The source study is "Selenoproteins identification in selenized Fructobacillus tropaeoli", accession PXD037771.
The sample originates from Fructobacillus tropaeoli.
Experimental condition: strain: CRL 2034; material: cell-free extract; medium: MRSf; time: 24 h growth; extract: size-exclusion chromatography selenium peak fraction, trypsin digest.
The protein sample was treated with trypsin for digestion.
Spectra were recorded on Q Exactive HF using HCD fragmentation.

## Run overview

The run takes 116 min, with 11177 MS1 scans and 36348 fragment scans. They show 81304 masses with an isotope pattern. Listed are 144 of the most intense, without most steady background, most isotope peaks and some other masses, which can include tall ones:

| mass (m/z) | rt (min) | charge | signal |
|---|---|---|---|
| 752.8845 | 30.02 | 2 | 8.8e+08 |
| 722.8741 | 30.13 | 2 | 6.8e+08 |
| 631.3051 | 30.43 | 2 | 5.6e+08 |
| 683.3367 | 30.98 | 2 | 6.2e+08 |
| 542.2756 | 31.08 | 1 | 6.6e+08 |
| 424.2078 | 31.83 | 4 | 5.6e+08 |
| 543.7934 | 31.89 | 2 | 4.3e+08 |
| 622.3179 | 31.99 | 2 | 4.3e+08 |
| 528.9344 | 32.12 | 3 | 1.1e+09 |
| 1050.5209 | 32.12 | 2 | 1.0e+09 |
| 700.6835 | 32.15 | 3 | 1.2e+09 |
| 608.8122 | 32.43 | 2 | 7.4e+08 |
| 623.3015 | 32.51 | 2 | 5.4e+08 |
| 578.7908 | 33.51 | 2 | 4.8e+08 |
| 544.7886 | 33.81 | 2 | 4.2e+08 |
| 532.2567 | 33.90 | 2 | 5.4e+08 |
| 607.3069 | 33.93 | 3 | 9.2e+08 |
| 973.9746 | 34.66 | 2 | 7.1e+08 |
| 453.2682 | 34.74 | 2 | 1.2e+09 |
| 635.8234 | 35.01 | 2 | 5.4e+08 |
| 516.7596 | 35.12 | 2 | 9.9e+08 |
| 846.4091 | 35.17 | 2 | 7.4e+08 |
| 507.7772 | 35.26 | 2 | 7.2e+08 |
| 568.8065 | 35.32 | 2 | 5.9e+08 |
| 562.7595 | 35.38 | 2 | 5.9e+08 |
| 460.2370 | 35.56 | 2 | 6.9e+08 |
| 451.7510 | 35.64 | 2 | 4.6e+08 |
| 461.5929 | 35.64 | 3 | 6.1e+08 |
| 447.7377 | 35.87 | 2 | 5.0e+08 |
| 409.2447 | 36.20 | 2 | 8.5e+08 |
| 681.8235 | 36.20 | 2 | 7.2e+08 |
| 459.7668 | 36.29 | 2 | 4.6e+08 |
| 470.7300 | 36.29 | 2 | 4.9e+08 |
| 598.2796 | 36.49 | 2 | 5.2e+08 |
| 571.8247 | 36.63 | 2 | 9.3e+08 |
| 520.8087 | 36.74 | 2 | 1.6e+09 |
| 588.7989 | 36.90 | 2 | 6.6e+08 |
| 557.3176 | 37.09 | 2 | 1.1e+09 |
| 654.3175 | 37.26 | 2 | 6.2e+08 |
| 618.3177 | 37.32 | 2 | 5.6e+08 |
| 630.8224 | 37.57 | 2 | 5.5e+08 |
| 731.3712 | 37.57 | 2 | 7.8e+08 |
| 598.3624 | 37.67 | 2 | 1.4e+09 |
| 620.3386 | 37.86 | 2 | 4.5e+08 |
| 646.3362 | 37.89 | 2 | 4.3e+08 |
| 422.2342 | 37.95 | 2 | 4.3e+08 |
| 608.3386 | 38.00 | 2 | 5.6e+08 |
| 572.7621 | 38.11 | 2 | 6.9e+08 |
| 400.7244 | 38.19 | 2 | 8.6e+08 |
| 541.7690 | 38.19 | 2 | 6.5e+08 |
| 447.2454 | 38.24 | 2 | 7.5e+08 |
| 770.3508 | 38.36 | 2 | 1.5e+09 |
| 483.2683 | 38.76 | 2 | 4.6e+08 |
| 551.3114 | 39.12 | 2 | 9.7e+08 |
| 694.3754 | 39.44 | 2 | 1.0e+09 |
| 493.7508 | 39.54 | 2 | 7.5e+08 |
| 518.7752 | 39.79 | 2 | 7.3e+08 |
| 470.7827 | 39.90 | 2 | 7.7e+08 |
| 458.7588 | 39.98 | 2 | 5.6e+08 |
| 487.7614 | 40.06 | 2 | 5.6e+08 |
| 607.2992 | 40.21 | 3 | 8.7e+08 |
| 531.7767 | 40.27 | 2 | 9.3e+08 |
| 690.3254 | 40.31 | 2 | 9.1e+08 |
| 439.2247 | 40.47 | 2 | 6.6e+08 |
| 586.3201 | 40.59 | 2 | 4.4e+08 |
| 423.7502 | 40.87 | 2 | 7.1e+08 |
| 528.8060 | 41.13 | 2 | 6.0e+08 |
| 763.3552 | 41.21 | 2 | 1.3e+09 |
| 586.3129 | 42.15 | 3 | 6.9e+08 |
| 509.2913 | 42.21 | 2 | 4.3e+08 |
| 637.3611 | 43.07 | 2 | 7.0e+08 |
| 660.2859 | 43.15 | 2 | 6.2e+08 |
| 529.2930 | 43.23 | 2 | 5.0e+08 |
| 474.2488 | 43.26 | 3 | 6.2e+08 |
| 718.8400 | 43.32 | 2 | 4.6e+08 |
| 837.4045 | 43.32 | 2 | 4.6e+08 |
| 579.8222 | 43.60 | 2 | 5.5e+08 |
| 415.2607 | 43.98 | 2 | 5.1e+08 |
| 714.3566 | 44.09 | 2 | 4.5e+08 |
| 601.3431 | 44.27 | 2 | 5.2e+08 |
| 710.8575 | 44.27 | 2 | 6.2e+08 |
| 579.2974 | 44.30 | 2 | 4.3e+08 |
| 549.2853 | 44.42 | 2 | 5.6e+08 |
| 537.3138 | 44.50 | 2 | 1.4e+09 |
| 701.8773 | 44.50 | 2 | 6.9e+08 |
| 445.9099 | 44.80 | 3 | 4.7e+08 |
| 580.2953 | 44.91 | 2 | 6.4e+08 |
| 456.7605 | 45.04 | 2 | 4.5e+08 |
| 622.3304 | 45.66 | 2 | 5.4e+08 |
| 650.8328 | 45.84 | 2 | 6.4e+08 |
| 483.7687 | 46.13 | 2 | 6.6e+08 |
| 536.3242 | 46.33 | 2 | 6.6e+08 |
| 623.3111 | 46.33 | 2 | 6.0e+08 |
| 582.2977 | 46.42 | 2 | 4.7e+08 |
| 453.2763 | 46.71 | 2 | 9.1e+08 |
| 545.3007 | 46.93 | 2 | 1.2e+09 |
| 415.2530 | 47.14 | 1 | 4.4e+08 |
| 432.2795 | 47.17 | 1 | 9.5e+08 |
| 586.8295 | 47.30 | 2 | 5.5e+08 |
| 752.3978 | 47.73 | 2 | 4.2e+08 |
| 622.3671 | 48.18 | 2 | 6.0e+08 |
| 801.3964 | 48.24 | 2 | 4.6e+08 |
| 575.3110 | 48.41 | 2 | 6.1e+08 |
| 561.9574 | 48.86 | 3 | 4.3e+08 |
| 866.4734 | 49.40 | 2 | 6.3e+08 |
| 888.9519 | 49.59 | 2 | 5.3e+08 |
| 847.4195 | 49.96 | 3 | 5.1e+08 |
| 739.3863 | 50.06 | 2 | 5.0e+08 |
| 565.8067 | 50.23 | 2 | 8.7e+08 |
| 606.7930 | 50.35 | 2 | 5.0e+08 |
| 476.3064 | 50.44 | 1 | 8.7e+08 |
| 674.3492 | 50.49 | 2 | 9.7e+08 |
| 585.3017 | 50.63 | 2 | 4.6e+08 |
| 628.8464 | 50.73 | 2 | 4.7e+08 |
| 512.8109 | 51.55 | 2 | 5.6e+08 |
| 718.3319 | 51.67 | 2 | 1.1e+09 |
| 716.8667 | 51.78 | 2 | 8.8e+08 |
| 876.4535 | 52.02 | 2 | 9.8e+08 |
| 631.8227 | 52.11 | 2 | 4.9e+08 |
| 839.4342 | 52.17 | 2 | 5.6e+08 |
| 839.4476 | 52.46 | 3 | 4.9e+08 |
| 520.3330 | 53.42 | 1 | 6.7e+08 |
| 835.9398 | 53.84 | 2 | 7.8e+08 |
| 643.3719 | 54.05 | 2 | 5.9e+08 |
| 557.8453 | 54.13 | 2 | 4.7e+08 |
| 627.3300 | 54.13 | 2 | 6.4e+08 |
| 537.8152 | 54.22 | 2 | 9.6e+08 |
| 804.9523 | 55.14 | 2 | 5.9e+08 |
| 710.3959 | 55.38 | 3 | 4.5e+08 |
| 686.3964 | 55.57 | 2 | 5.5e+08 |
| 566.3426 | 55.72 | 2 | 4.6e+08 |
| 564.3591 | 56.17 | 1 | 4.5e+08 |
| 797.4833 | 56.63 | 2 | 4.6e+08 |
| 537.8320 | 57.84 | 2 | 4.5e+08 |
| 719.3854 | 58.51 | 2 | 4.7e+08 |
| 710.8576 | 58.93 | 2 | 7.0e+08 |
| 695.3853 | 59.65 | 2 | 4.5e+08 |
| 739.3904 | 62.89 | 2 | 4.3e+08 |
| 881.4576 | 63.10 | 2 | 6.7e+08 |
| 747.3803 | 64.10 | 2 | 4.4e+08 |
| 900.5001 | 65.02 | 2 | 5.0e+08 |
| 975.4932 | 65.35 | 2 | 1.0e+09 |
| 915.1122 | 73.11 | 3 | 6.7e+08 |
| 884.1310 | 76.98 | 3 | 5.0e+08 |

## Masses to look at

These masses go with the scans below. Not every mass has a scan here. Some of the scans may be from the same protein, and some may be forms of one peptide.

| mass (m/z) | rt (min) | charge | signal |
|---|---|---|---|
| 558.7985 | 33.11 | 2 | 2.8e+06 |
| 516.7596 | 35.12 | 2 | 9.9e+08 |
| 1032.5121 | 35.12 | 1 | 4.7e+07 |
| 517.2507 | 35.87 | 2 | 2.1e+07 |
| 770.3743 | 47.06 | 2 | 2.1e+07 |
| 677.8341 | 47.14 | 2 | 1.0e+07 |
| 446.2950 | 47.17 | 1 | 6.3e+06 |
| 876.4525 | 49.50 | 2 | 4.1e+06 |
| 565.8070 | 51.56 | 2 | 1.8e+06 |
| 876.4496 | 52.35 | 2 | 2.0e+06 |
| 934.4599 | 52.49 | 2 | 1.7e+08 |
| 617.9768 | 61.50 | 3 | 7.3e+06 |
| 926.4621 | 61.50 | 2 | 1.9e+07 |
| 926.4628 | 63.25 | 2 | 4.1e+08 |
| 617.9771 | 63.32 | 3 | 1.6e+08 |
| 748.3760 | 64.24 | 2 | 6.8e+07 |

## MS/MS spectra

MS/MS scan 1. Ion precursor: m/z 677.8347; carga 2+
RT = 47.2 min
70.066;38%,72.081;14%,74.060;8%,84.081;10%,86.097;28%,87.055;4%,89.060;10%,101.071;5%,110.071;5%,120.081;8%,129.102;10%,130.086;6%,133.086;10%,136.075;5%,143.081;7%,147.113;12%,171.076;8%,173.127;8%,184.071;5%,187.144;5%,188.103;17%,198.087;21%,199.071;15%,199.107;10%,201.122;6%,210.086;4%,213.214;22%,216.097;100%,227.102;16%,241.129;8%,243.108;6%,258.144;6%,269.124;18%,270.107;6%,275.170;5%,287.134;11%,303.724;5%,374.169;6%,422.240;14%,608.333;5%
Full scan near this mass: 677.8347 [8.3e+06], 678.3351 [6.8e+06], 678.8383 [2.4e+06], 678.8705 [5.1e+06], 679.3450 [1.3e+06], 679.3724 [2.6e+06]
What it could be: {"NTAPEFSSVFQK": 0.99}
From: Or a related oxidoreductase (FadH2) (R53137_KAKDMLNK_00078, A0ABN9YIA0)
What each peak is: 147.11 y1 | 275.17 y2 | 422.24 y3 | 608.33 y5 | 216.10 b2 | 287.13 b3 | 129.10 y1-H2O | 130.09 y1-NH3 | 258.14 y2-NH3 | 198.09 b2-H2O | 199.07 b2-NH3 | 269.12 b3-H2O | 270.11 b3-NH3 | 87.06 a1 | 188.10 a2 | 199.11 int(PE-CO) | 227.10 int(PE) | 374.17 int(PEF) | 70.07 immonium P | 72.08 immonium V | 74.06 immonium T | 84.08 immonium K-NH3 | 101.07 immonium Q | 120.08 immonium F

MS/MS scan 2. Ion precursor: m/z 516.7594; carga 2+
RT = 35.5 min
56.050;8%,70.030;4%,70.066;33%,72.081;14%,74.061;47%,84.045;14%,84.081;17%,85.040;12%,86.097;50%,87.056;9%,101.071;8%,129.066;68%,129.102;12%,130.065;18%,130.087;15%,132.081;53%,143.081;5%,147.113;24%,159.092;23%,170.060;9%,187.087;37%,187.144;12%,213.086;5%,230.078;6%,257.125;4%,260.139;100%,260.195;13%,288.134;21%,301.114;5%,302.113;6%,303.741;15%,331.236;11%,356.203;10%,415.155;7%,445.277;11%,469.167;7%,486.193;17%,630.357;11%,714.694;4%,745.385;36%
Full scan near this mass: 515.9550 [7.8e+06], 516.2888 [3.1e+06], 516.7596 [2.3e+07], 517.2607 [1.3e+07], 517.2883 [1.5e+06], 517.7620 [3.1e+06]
What it could be: {"TWDNANALK": 0.99}
From: Or a related oxidoreductase (FadH2) (R53137_KAKDMLNK_00078, A0ABN9YIA0)
What each peak is: 147.11 y1 | 260.20 y2 | 331.24 y3 | 445.28 y4 | 630.36 y6 | 745.39 y7 | 288.13 b2 | 129.10 y1-H2O | 130.09 y1-NH3 | 74.06 a1 | 260.14 a2 | 230.08 int(DN) | 257.13 int(ANA) | 301.11 int(DNA) | 302.11 int(WD) | 415.16 int(DNAN) | 84.08 immonium K-NH3 | 86.10 immonium L/I | 87.06 immonium N | 159.09 immonium W

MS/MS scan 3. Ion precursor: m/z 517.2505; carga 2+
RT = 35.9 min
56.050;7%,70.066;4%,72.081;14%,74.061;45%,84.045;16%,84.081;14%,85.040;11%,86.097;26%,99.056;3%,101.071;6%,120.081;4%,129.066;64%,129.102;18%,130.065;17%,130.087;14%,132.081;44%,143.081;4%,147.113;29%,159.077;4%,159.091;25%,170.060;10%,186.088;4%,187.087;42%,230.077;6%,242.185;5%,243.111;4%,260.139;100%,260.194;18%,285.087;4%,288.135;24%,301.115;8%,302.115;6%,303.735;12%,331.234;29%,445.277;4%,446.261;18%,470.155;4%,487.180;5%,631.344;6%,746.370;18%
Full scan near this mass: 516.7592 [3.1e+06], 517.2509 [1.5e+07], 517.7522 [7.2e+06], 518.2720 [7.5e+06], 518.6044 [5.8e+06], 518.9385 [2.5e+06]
Relative to scan 2, this peptide measures about 0.98 Da heavier. Recurring here: that scan's b2, y1, y2 and y3. Moved by the same mass: that scan's y4 to 446.26, y6 to 631.34, y7 to 746.37.
What it could be: {"TWDNAN(deam)ALK": 0.75, "TWDN(deam)ANALK": 0.25}
Localization is not certain.
From: Or a related oxidoreductase (FadH2) (R53137_KAKDMLNK_00078, A0ABN9YIA0)
What each peak is (best match): 147.11 y1 | 260.19 y2 | 331.23 y3 | 446.26 y4 | 631.34 y6 | 746.37 y7 | 288.14 b2 | 129.10 y1-H2O | 130.09 y1-NH3 | 242.19 y2-H2O | 74.06 a1 | 260.14 a2 | 186.09 int(NA) | 230.08 int(DN) | 301.12 int(DNA) | 302.12 int(WD) | 84.08 immonium K-NH3 | 86.10 immonium L/I | 159.09 immonium W

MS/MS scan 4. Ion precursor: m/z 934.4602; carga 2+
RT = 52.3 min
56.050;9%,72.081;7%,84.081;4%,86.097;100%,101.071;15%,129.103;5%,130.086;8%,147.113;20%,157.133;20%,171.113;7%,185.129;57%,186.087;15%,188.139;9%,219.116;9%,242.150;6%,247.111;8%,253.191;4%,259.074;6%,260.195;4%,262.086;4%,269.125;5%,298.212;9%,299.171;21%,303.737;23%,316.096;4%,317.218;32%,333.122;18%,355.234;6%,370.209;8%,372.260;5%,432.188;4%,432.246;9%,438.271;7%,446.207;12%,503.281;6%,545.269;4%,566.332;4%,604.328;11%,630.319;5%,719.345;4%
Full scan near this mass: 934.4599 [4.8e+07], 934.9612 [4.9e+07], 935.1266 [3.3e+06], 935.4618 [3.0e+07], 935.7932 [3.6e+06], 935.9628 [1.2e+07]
What it could be: {"LALGQM(ox)VSGFEDTADGIK": 0.99}
From: Or a related oxidoreductase (FadH2) (R53137_KAKDMLNK_00078, A0ABN9YIA0)
What each peak is: 147.11 y1 | 260.20 y2 | 317.22 y3 | 432.25 y4 | 503.28 y5 | 604.33 y6 | 719.35 y7 | 185.13 b2 | 298.21 b3 | 355.23 b4 | 630.32 b6 | 129.10 y1-H2O | 130.09 y1-NH3 | 566.33 b6-CH4SO | 157.13 a2 | 171.11 int(LG) | 186.09 int(GQ) | 219.12 int(M(ox)V-CO) | 242.15 int(ALG) | 247.11 int(M(ox)V) | 299.17 int(LGQ) | 333.12 int(GQM(ox)) | 370.21 int(ALGQ) | 432.19 int(GQM(ox)V) | 446.21 int(LGQM(ox)) | 72.08 immonium V | 84.08 immonium K-NH3 | 86.10 immonium L/I | 101.07 immonium Q

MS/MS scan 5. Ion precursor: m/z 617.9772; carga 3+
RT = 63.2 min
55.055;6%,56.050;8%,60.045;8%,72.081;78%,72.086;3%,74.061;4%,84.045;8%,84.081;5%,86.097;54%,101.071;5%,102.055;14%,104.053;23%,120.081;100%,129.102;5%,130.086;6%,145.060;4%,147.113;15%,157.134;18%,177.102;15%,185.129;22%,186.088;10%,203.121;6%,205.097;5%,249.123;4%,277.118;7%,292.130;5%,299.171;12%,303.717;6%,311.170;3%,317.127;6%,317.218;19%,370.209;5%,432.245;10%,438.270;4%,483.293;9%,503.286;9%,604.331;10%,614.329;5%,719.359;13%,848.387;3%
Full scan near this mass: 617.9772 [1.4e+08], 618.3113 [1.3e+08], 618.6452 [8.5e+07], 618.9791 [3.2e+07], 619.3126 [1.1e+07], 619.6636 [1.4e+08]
Compared with scan 4, the neutral mass is about 16.00 Da lighter. The peaks in common include that scan's b2, y1, y3, y4, y5, y6 and y7. Moved by the same mass: that scan's b6 to 614.33.
What it could be: {"LALGQMVSGFEDTADGIK": 0.99}
From: Or a related oxidoreductase (FadH2) (R53137_KAKDMLNK_00078, A0ABN9YIA0)
What each peak is: 147.11 y1 | 74.06 y1++ | 317.22 y3 | 432.25 y4 | 503.29 y5 | 604.33 y6 | 719.36 y7 | 185.13 b2 | 483.29 b5 | 614.33 b6 | 129.10 y1-H2O | 130.09 y1-NH3 | 157.13 a2 | 145.06 int(SG) | 177.10 int(GF-CO) | 186.09 int(GQ) | 205.10 int(GF) | 249.12 int(FE-CO) | 277.12 int(FE) | 292.13 int(SGF) | 299.17 int(LGQ) | 317.13 int(GQM) | 370.21 int(ALGQ) | 60.05 immonium S | 72.08 immonium V | 84.05 immonium E-H2O | 84.08 immonium K-NH3 | 86.10 immonium L/I | 101.07 immonium Q | 102.06 immonium E | 104.05 immonium M | 120.08 immonium F

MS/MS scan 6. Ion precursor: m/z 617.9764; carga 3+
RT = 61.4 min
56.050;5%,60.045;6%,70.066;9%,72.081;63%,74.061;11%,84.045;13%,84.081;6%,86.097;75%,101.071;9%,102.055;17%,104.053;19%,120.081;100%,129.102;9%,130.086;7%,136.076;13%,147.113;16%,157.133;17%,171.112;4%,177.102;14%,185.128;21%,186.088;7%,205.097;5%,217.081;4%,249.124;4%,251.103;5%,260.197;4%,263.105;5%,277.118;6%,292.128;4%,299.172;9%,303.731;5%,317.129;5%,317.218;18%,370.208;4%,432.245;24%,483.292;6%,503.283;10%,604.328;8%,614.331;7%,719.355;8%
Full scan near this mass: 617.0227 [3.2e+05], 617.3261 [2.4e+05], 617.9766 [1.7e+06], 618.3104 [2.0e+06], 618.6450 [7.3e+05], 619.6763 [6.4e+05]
The same precursor as scan 5, but 2 min earlier. Recurring here: that scan's b6, y1, y1++, y3, y4, y5, y6 and y7.
What it could be: {"LALGQMVSGFEDTADGIK": 0.99}
From: Or a related oxidoreductase (FadH2) (R53137_KAKDMLNK_00078, A0ABN9YIA0)
What each peak is: 147.11 y1 | 74.06 y1++ | 260.20 y2 | 317.22 y3 | 432.25 y4 | 503.28 y5 | 604.33 y6 | 719.36 y7 | 185.13 b2 | 483.29 b5 | 614.33 b6 | 129.10 y1-H2O | 130.09 y1-NH3 | 157.13 a2 | 171.11 int(LG) | 177.10 int(GF-CO) | 186.09 int(GQ) | 205.10 int(GF) | 217.08 int(DT) | 249.12 int(FE-CO) | 277.12 int(FE) | 292.13 int(SGF) | 299.17 int(LGQ) | 317.13 int(GQM) | 370.21 int(ALGQ) | 60.05 immonium S | 72.08 immonium V | 84.05 immonium E-H2O | 84.08 immonium K-NH3 | 86.10 immonium L/I | 101.07 immonium Q | 102.06 immonium E | 104.05 immonium M | 120.08 immonium F

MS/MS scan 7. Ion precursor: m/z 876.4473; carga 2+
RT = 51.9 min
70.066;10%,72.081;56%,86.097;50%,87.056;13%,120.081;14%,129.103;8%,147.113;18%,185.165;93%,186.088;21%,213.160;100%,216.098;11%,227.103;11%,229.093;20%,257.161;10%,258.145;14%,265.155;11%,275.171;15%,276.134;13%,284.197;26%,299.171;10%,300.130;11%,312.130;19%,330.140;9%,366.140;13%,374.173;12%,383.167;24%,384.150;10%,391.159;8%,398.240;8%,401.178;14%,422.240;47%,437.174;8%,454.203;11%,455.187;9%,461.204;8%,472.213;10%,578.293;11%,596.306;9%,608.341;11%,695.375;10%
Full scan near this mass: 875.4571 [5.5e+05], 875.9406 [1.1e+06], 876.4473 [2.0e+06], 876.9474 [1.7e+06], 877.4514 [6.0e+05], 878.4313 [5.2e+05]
Against scan 1, the neutral mass is about 397.23 Da heavier. The peaks in common include that scan's y1, y2, y3 and y5.
What it could be: {"VLANNTAPEFSSVFQK": 0.90}
From: Or a related oxidoreductase (FadH2) (R53137_KAKDMLNK_00078, A0ABN9YIA0)
What each peak is: 147.11 y1 | 275.17 y2 | 422.24 y3 | 608.34 y5 | 695.38 y6 | 213.16 b2 | 284.20 b3 | 398.24 b4 | 129.10 y1-H2O | 257.16 y2-H2O | 258.15 y2-NH3 | 596.31 b6-NH3 | 185.17 a2 | 186.09 int(AN) | 216.10 int(NT) | 227.10 int(PE) | 229.09 int(NN) | 276.13 int(FQ) | 299.17 int(LAN) | 300.13 int(ANN) | 312.13 int(NNT-H2O) | 330.14 int(NNT) | 374.17 int(PEF) | 401.18 int(ANNT) | 461.20 int(PEFS) | 70.07 immonium P | 72.08 immonium V | 86.10 immonium L/I | 87.06 immonium N | 120.08 immonium F

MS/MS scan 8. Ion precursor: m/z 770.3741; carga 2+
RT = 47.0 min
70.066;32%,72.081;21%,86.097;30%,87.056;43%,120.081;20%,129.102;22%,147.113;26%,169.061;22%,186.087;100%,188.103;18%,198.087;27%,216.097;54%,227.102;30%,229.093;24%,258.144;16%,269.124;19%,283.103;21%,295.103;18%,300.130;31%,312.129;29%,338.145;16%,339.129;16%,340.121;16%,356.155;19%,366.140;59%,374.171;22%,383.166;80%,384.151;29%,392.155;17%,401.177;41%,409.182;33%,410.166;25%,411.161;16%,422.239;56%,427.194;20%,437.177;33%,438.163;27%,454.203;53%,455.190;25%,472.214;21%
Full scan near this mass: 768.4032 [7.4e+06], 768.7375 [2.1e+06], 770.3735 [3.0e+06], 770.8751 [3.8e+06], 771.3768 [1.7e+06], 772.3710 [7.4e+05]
Relative to scan 1, the neutral mass is about 185.08 Da heavier. Shared peaks include that scan's y1 and y3. Shifted by that mass: that scan's b2 to 401.18 (b4 here), b3 to 472.21 (b5 here).
What it could be: {"ANNTAPEFSSVFQK": 0.85}
From: Or a related oxidoreductase (FadH2) (R53137_KAKDMLNK_00078, A0ABN9YIA0)
What each peak is: 147.11 y1 | 422.24 y3 | 186.09 b2 | 300.13 b3 | 401.18 b4 | 472.21 b5 | 129.10 y1-H2O | 258.14 y2-NH3 | 169.06 b2-NH3 | 283.10 b3-NH3 | 383.17 b4-H2O | 384.15 b4-NH3 | 454.20 b5-H2O | 455.19 b5-NH3 | 188.10 int(NT-CO) | 198.09 int(NT-H2O) | 216.10 int(NT) | 227.10 int(PE) | 229.09 int(NN) | 374.17 int(PEF) | 70.07 immonium P | 72.08 immonium V | 87.06 immonium N | 120.08 immonium F

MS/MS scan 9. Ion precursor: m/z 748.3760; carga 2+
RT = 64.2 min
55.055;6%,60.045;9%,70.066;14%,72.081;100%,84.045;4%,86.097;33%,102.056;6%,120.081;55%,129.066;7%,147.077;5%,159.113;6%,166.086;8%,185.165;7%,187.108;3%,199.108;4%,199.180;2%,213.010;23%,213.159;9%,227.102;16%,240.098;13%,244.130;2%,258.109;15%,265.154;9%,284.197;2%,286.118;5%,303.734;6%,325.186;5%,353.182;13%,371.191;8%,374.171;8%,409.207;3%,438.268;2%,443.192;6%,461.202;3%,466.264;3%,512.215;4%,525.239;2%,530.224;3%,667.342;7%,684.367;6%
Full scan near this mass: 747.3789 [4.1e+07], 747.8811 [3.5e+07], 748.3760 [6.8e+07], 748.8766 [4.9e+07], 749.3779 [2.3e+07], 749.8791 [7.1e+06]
What it could be: {"VLANNTAPEFSSVF": 0.60}
From: Or a related oxidoreductase (FadH2) (R53137_KAKDMLNK_00078, A0ABN9YIA0), if the peptide is right
What each peak is: 166.09 y1 | 265.15 y2 | 213.16 b2 | 284.20 b3 | 684.37 b7 | 667.34 b7-NH3 | 185.17 a2 | 159.11 int(SV-CO) | 187.11 int(SV) | 199.11 int(PE-CO) | 227.10 int(PE) | 374.17 int(PEF) | 461.20 int(PEFS) | 60.05 immonium S | 70.07 immonium P | 72.08 immonium V | 84.05 immonium E-H2O | 86.10 immonium L/I | 102.06 immonium E | 120.08 immonium F

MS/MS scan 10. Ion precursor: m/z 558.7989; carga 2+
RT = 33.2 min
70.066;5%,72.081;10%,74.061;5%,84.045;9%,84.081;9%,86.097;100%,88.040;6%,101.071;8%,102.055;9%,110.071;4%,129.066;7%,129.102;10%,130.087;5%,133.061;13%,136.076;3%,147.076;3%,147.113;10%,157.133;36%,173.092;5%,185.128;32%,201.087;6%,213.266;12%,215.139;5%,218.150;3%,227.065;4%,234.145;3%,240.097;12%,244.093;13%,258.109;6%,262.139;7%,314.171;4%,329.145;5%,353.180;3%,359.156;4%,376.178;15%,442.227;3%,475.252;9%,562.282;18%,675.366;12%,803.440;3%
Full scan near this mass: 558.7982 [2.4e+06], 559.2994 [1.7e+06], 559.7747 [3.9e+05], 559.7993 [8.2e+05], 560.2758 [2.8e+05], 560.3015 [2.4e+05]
What it could be: {"LAEQLSVNDK": 0.99}
From: Or a related oxidoreductase (FadH2) (R53137_KAKDMLNK_00078, A0ABN9YIA0)
What each peak is: 147.11 y1 | 262.14 y2 | 376.18 y3 | 475.25 y4 | 562.28 y5 | 675.37 y6 | 185.13 b2 | 314.17 b3 | 442.23 b4 | 129.10 y1-H2O | 130.09 y1-NH3 | 359.16 y3-NH3 | 157.13 a2 | 173.09 int(AE-CO) | 201.09 int(AE) | 240.10 int(EQ-H2O) | 258.11 int(EQ) | 329.15 int(AEQ) | 72.08 immonium V | 84.05 immonium E-H2O | 84.08 immonium K-NH3 | 86.10 immonium L/I | 88.04 immonium D | 101.07 immonium Q | 102.06 immonium E

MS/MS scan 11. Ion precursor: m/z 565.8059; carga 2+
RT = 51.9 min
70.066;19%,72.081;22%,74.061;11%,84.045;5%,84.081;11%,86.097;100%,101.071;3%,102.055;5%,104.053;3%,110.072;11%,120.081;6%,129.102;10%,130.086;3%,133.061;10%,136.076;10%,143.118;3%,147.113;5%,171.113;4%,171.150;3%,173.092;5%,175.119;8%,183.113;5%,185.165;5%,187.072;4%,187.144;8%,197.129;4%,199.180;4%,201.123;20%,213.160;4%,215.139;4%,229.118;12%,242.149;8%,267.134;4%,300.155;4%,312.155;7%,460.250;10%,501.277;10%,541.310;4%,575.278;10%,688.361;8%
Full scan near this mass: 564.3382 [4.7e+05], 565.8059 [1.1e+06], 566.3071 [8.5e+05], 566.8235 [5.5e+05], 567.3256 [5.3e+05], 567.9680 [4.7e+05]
What it could be: {"EVTLIDGLDR": 0.99}
From: Or a related oxidoreductase (FadH2) (R53137_KAKDMLNK_00078, A0ABN9YIA0)
What each peak is: 175.12 y1 | 460.25 y4 | 575.28 y5 | 688.36 y6 | 229.12 b2 | 312.16 b3-H2O | 102.06 a1 | 201.12 a2 | 143.12 int(GL-CO) | 171.11 int(GL) | 187.14 int(TL-CO) | 197.13 int(TL-H2O) | 215.14 int(TL) | 72.08 immonium V | 74.06 immonium T | 84.05 immonium E-H2O | 86.10 immonium L/I

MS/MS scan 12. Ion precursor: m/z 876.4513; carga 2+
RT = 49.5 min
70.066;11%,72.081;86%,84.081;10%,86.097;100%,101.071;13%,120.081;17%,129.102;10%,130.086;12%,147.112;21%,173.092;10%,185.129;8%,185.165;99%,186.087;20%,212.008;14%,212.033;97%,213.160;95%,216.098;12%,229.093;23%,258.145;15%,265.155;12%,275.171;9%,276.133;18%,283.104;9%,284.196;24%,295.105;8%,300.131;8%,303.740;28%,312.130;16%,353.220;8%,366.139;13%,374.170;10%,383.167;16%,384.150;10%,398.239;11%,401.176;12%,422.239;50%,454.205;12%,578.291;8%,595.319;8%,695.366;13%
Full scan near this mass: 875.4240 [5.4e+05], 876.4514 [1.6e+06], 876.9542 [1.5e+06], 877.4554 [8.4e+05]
Same precursor as scan 7, but 2 min earlier. Recurring here: that scan's b2, b3, b4, y1, y2, y3 and y6.
What it could be: {"VLANNTAPEFSSVFQK": 0.90}
From: Or a related oxidoreductase (FadH2) (R53137_KAKDMLNK_00078, A0ABN9YIA0)
What each peak is: 147.11 y1 | 275.17 y2 | 422.24 y3 | 695.37 y6 | 213.16 b2 | 284.20 b3 | 398.24 b4 | 129.10 y1-H2O | 130.09 y1-NH3 | 258.15 y2-NH3 | 595.32 b6-H2O | 185.17 a2 | 173.09 int(TA) | 185.13 int(LA) | 186.09 int(AN) | 216.10 int(NT) | 229.09 int(NN) | 276.13 int(FQ) | 300.13 int(ANN) | 374.17 int(PEF) | 401.18 int(ANNT) | 70.07 immonium P | 72.08 immonium V | 84.08 immonium K-NH3 | 86.10 immonium L/I | 101.07 immonium Q | 120.08 immonium F

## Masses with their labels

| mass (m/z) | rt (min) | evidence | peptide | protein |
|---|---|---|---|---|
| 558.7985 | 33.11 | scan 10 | LAEQLSVNDK | Or a related oxidoreductase (FadH2) (A0ABN9YIA0) |
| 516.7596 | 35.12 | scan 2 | TWDNANALK | Or a related oxidoreductase (FadH2) (A0ABN9YIA0) |
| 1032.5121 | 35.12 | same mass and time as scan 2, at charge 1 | TWDNANALK | Or a related oxidoreductase (FadH2) (A0ABN9YIA0) |
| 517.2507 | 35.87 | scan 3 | TWDNAN(deam)ALK (site uncertain) | Or a related oxidoreductase (FadH2) (A0ABN9YIA0) |
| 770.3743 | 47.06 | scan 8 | ANNTAPEFSSVFQK | Or a related oxidoreductase (FadH2) (A0ABN9YIA0) |
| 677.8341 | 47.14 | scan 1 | NTAPEFSSVFQK | Or a related oxidoreductase (FadH2) (A0ABN9YIA0) |
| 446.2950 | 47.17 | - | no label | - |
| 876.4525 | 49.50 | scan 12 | VLANNTAPEFSSVFQK | Or a related oxidoreductase (FadH2) (A0ABN9YIA0) |
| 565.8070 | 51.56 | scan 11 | EVTLIDGLDR | Or a related oxidoreductase (FadH2) (A0ABN9YIA0) |
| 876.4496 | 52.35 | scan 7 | VLANNTAPEFSSVFQK | Or a related oxidoreductase (FadH2) (A0ABN9YIA0) |
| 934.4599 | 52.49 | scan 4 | LALGQM(ox)VSGFEDTADGIK | Or a related oxidoreductase (FadH2) (A0ABN9YIA0) |
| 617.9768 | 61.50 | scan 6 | LALGQMVSGFEDTADGIK | Or a related oxidoreductase (FadH2) (A0ABN9YIA0) |
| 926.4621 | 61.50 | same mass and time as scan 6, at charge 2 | LALGQMVSGFEDTADGIK | Or a related oxidoreductase (FadH2) (A0ABN9YIA0) |
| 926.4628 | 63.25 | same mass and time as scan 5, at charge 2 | LALGQMVSGFEDTADGIK | Or a related oxidoreductase (FadH2) (A0ABN9YIA0) |
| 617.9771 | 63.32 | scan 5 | LALGQMVSGFEDTADGIK | Or a related oxidoreductase (FadH2) (A0ABN9YIA0) |
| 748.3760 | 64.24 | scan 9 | VLANNTAPEFSSVF (uncertain) | Or a related oxidoreductase (FadH2) (A0ABN9YIA0), if the peptide is right |

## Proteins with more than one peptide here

- Scans 1, 2, 3, 4, 5, 6, 7, 8, 10, 11 and 12: 7 peptides of Or a related oxidoreductase (FadH2) (R53137_KAKDMLNK_00078, A0ABN9YIA0). These scans cover residues 133-141, 162-197 and 206-223 of its 446 residues. Scan 9 may belong here too.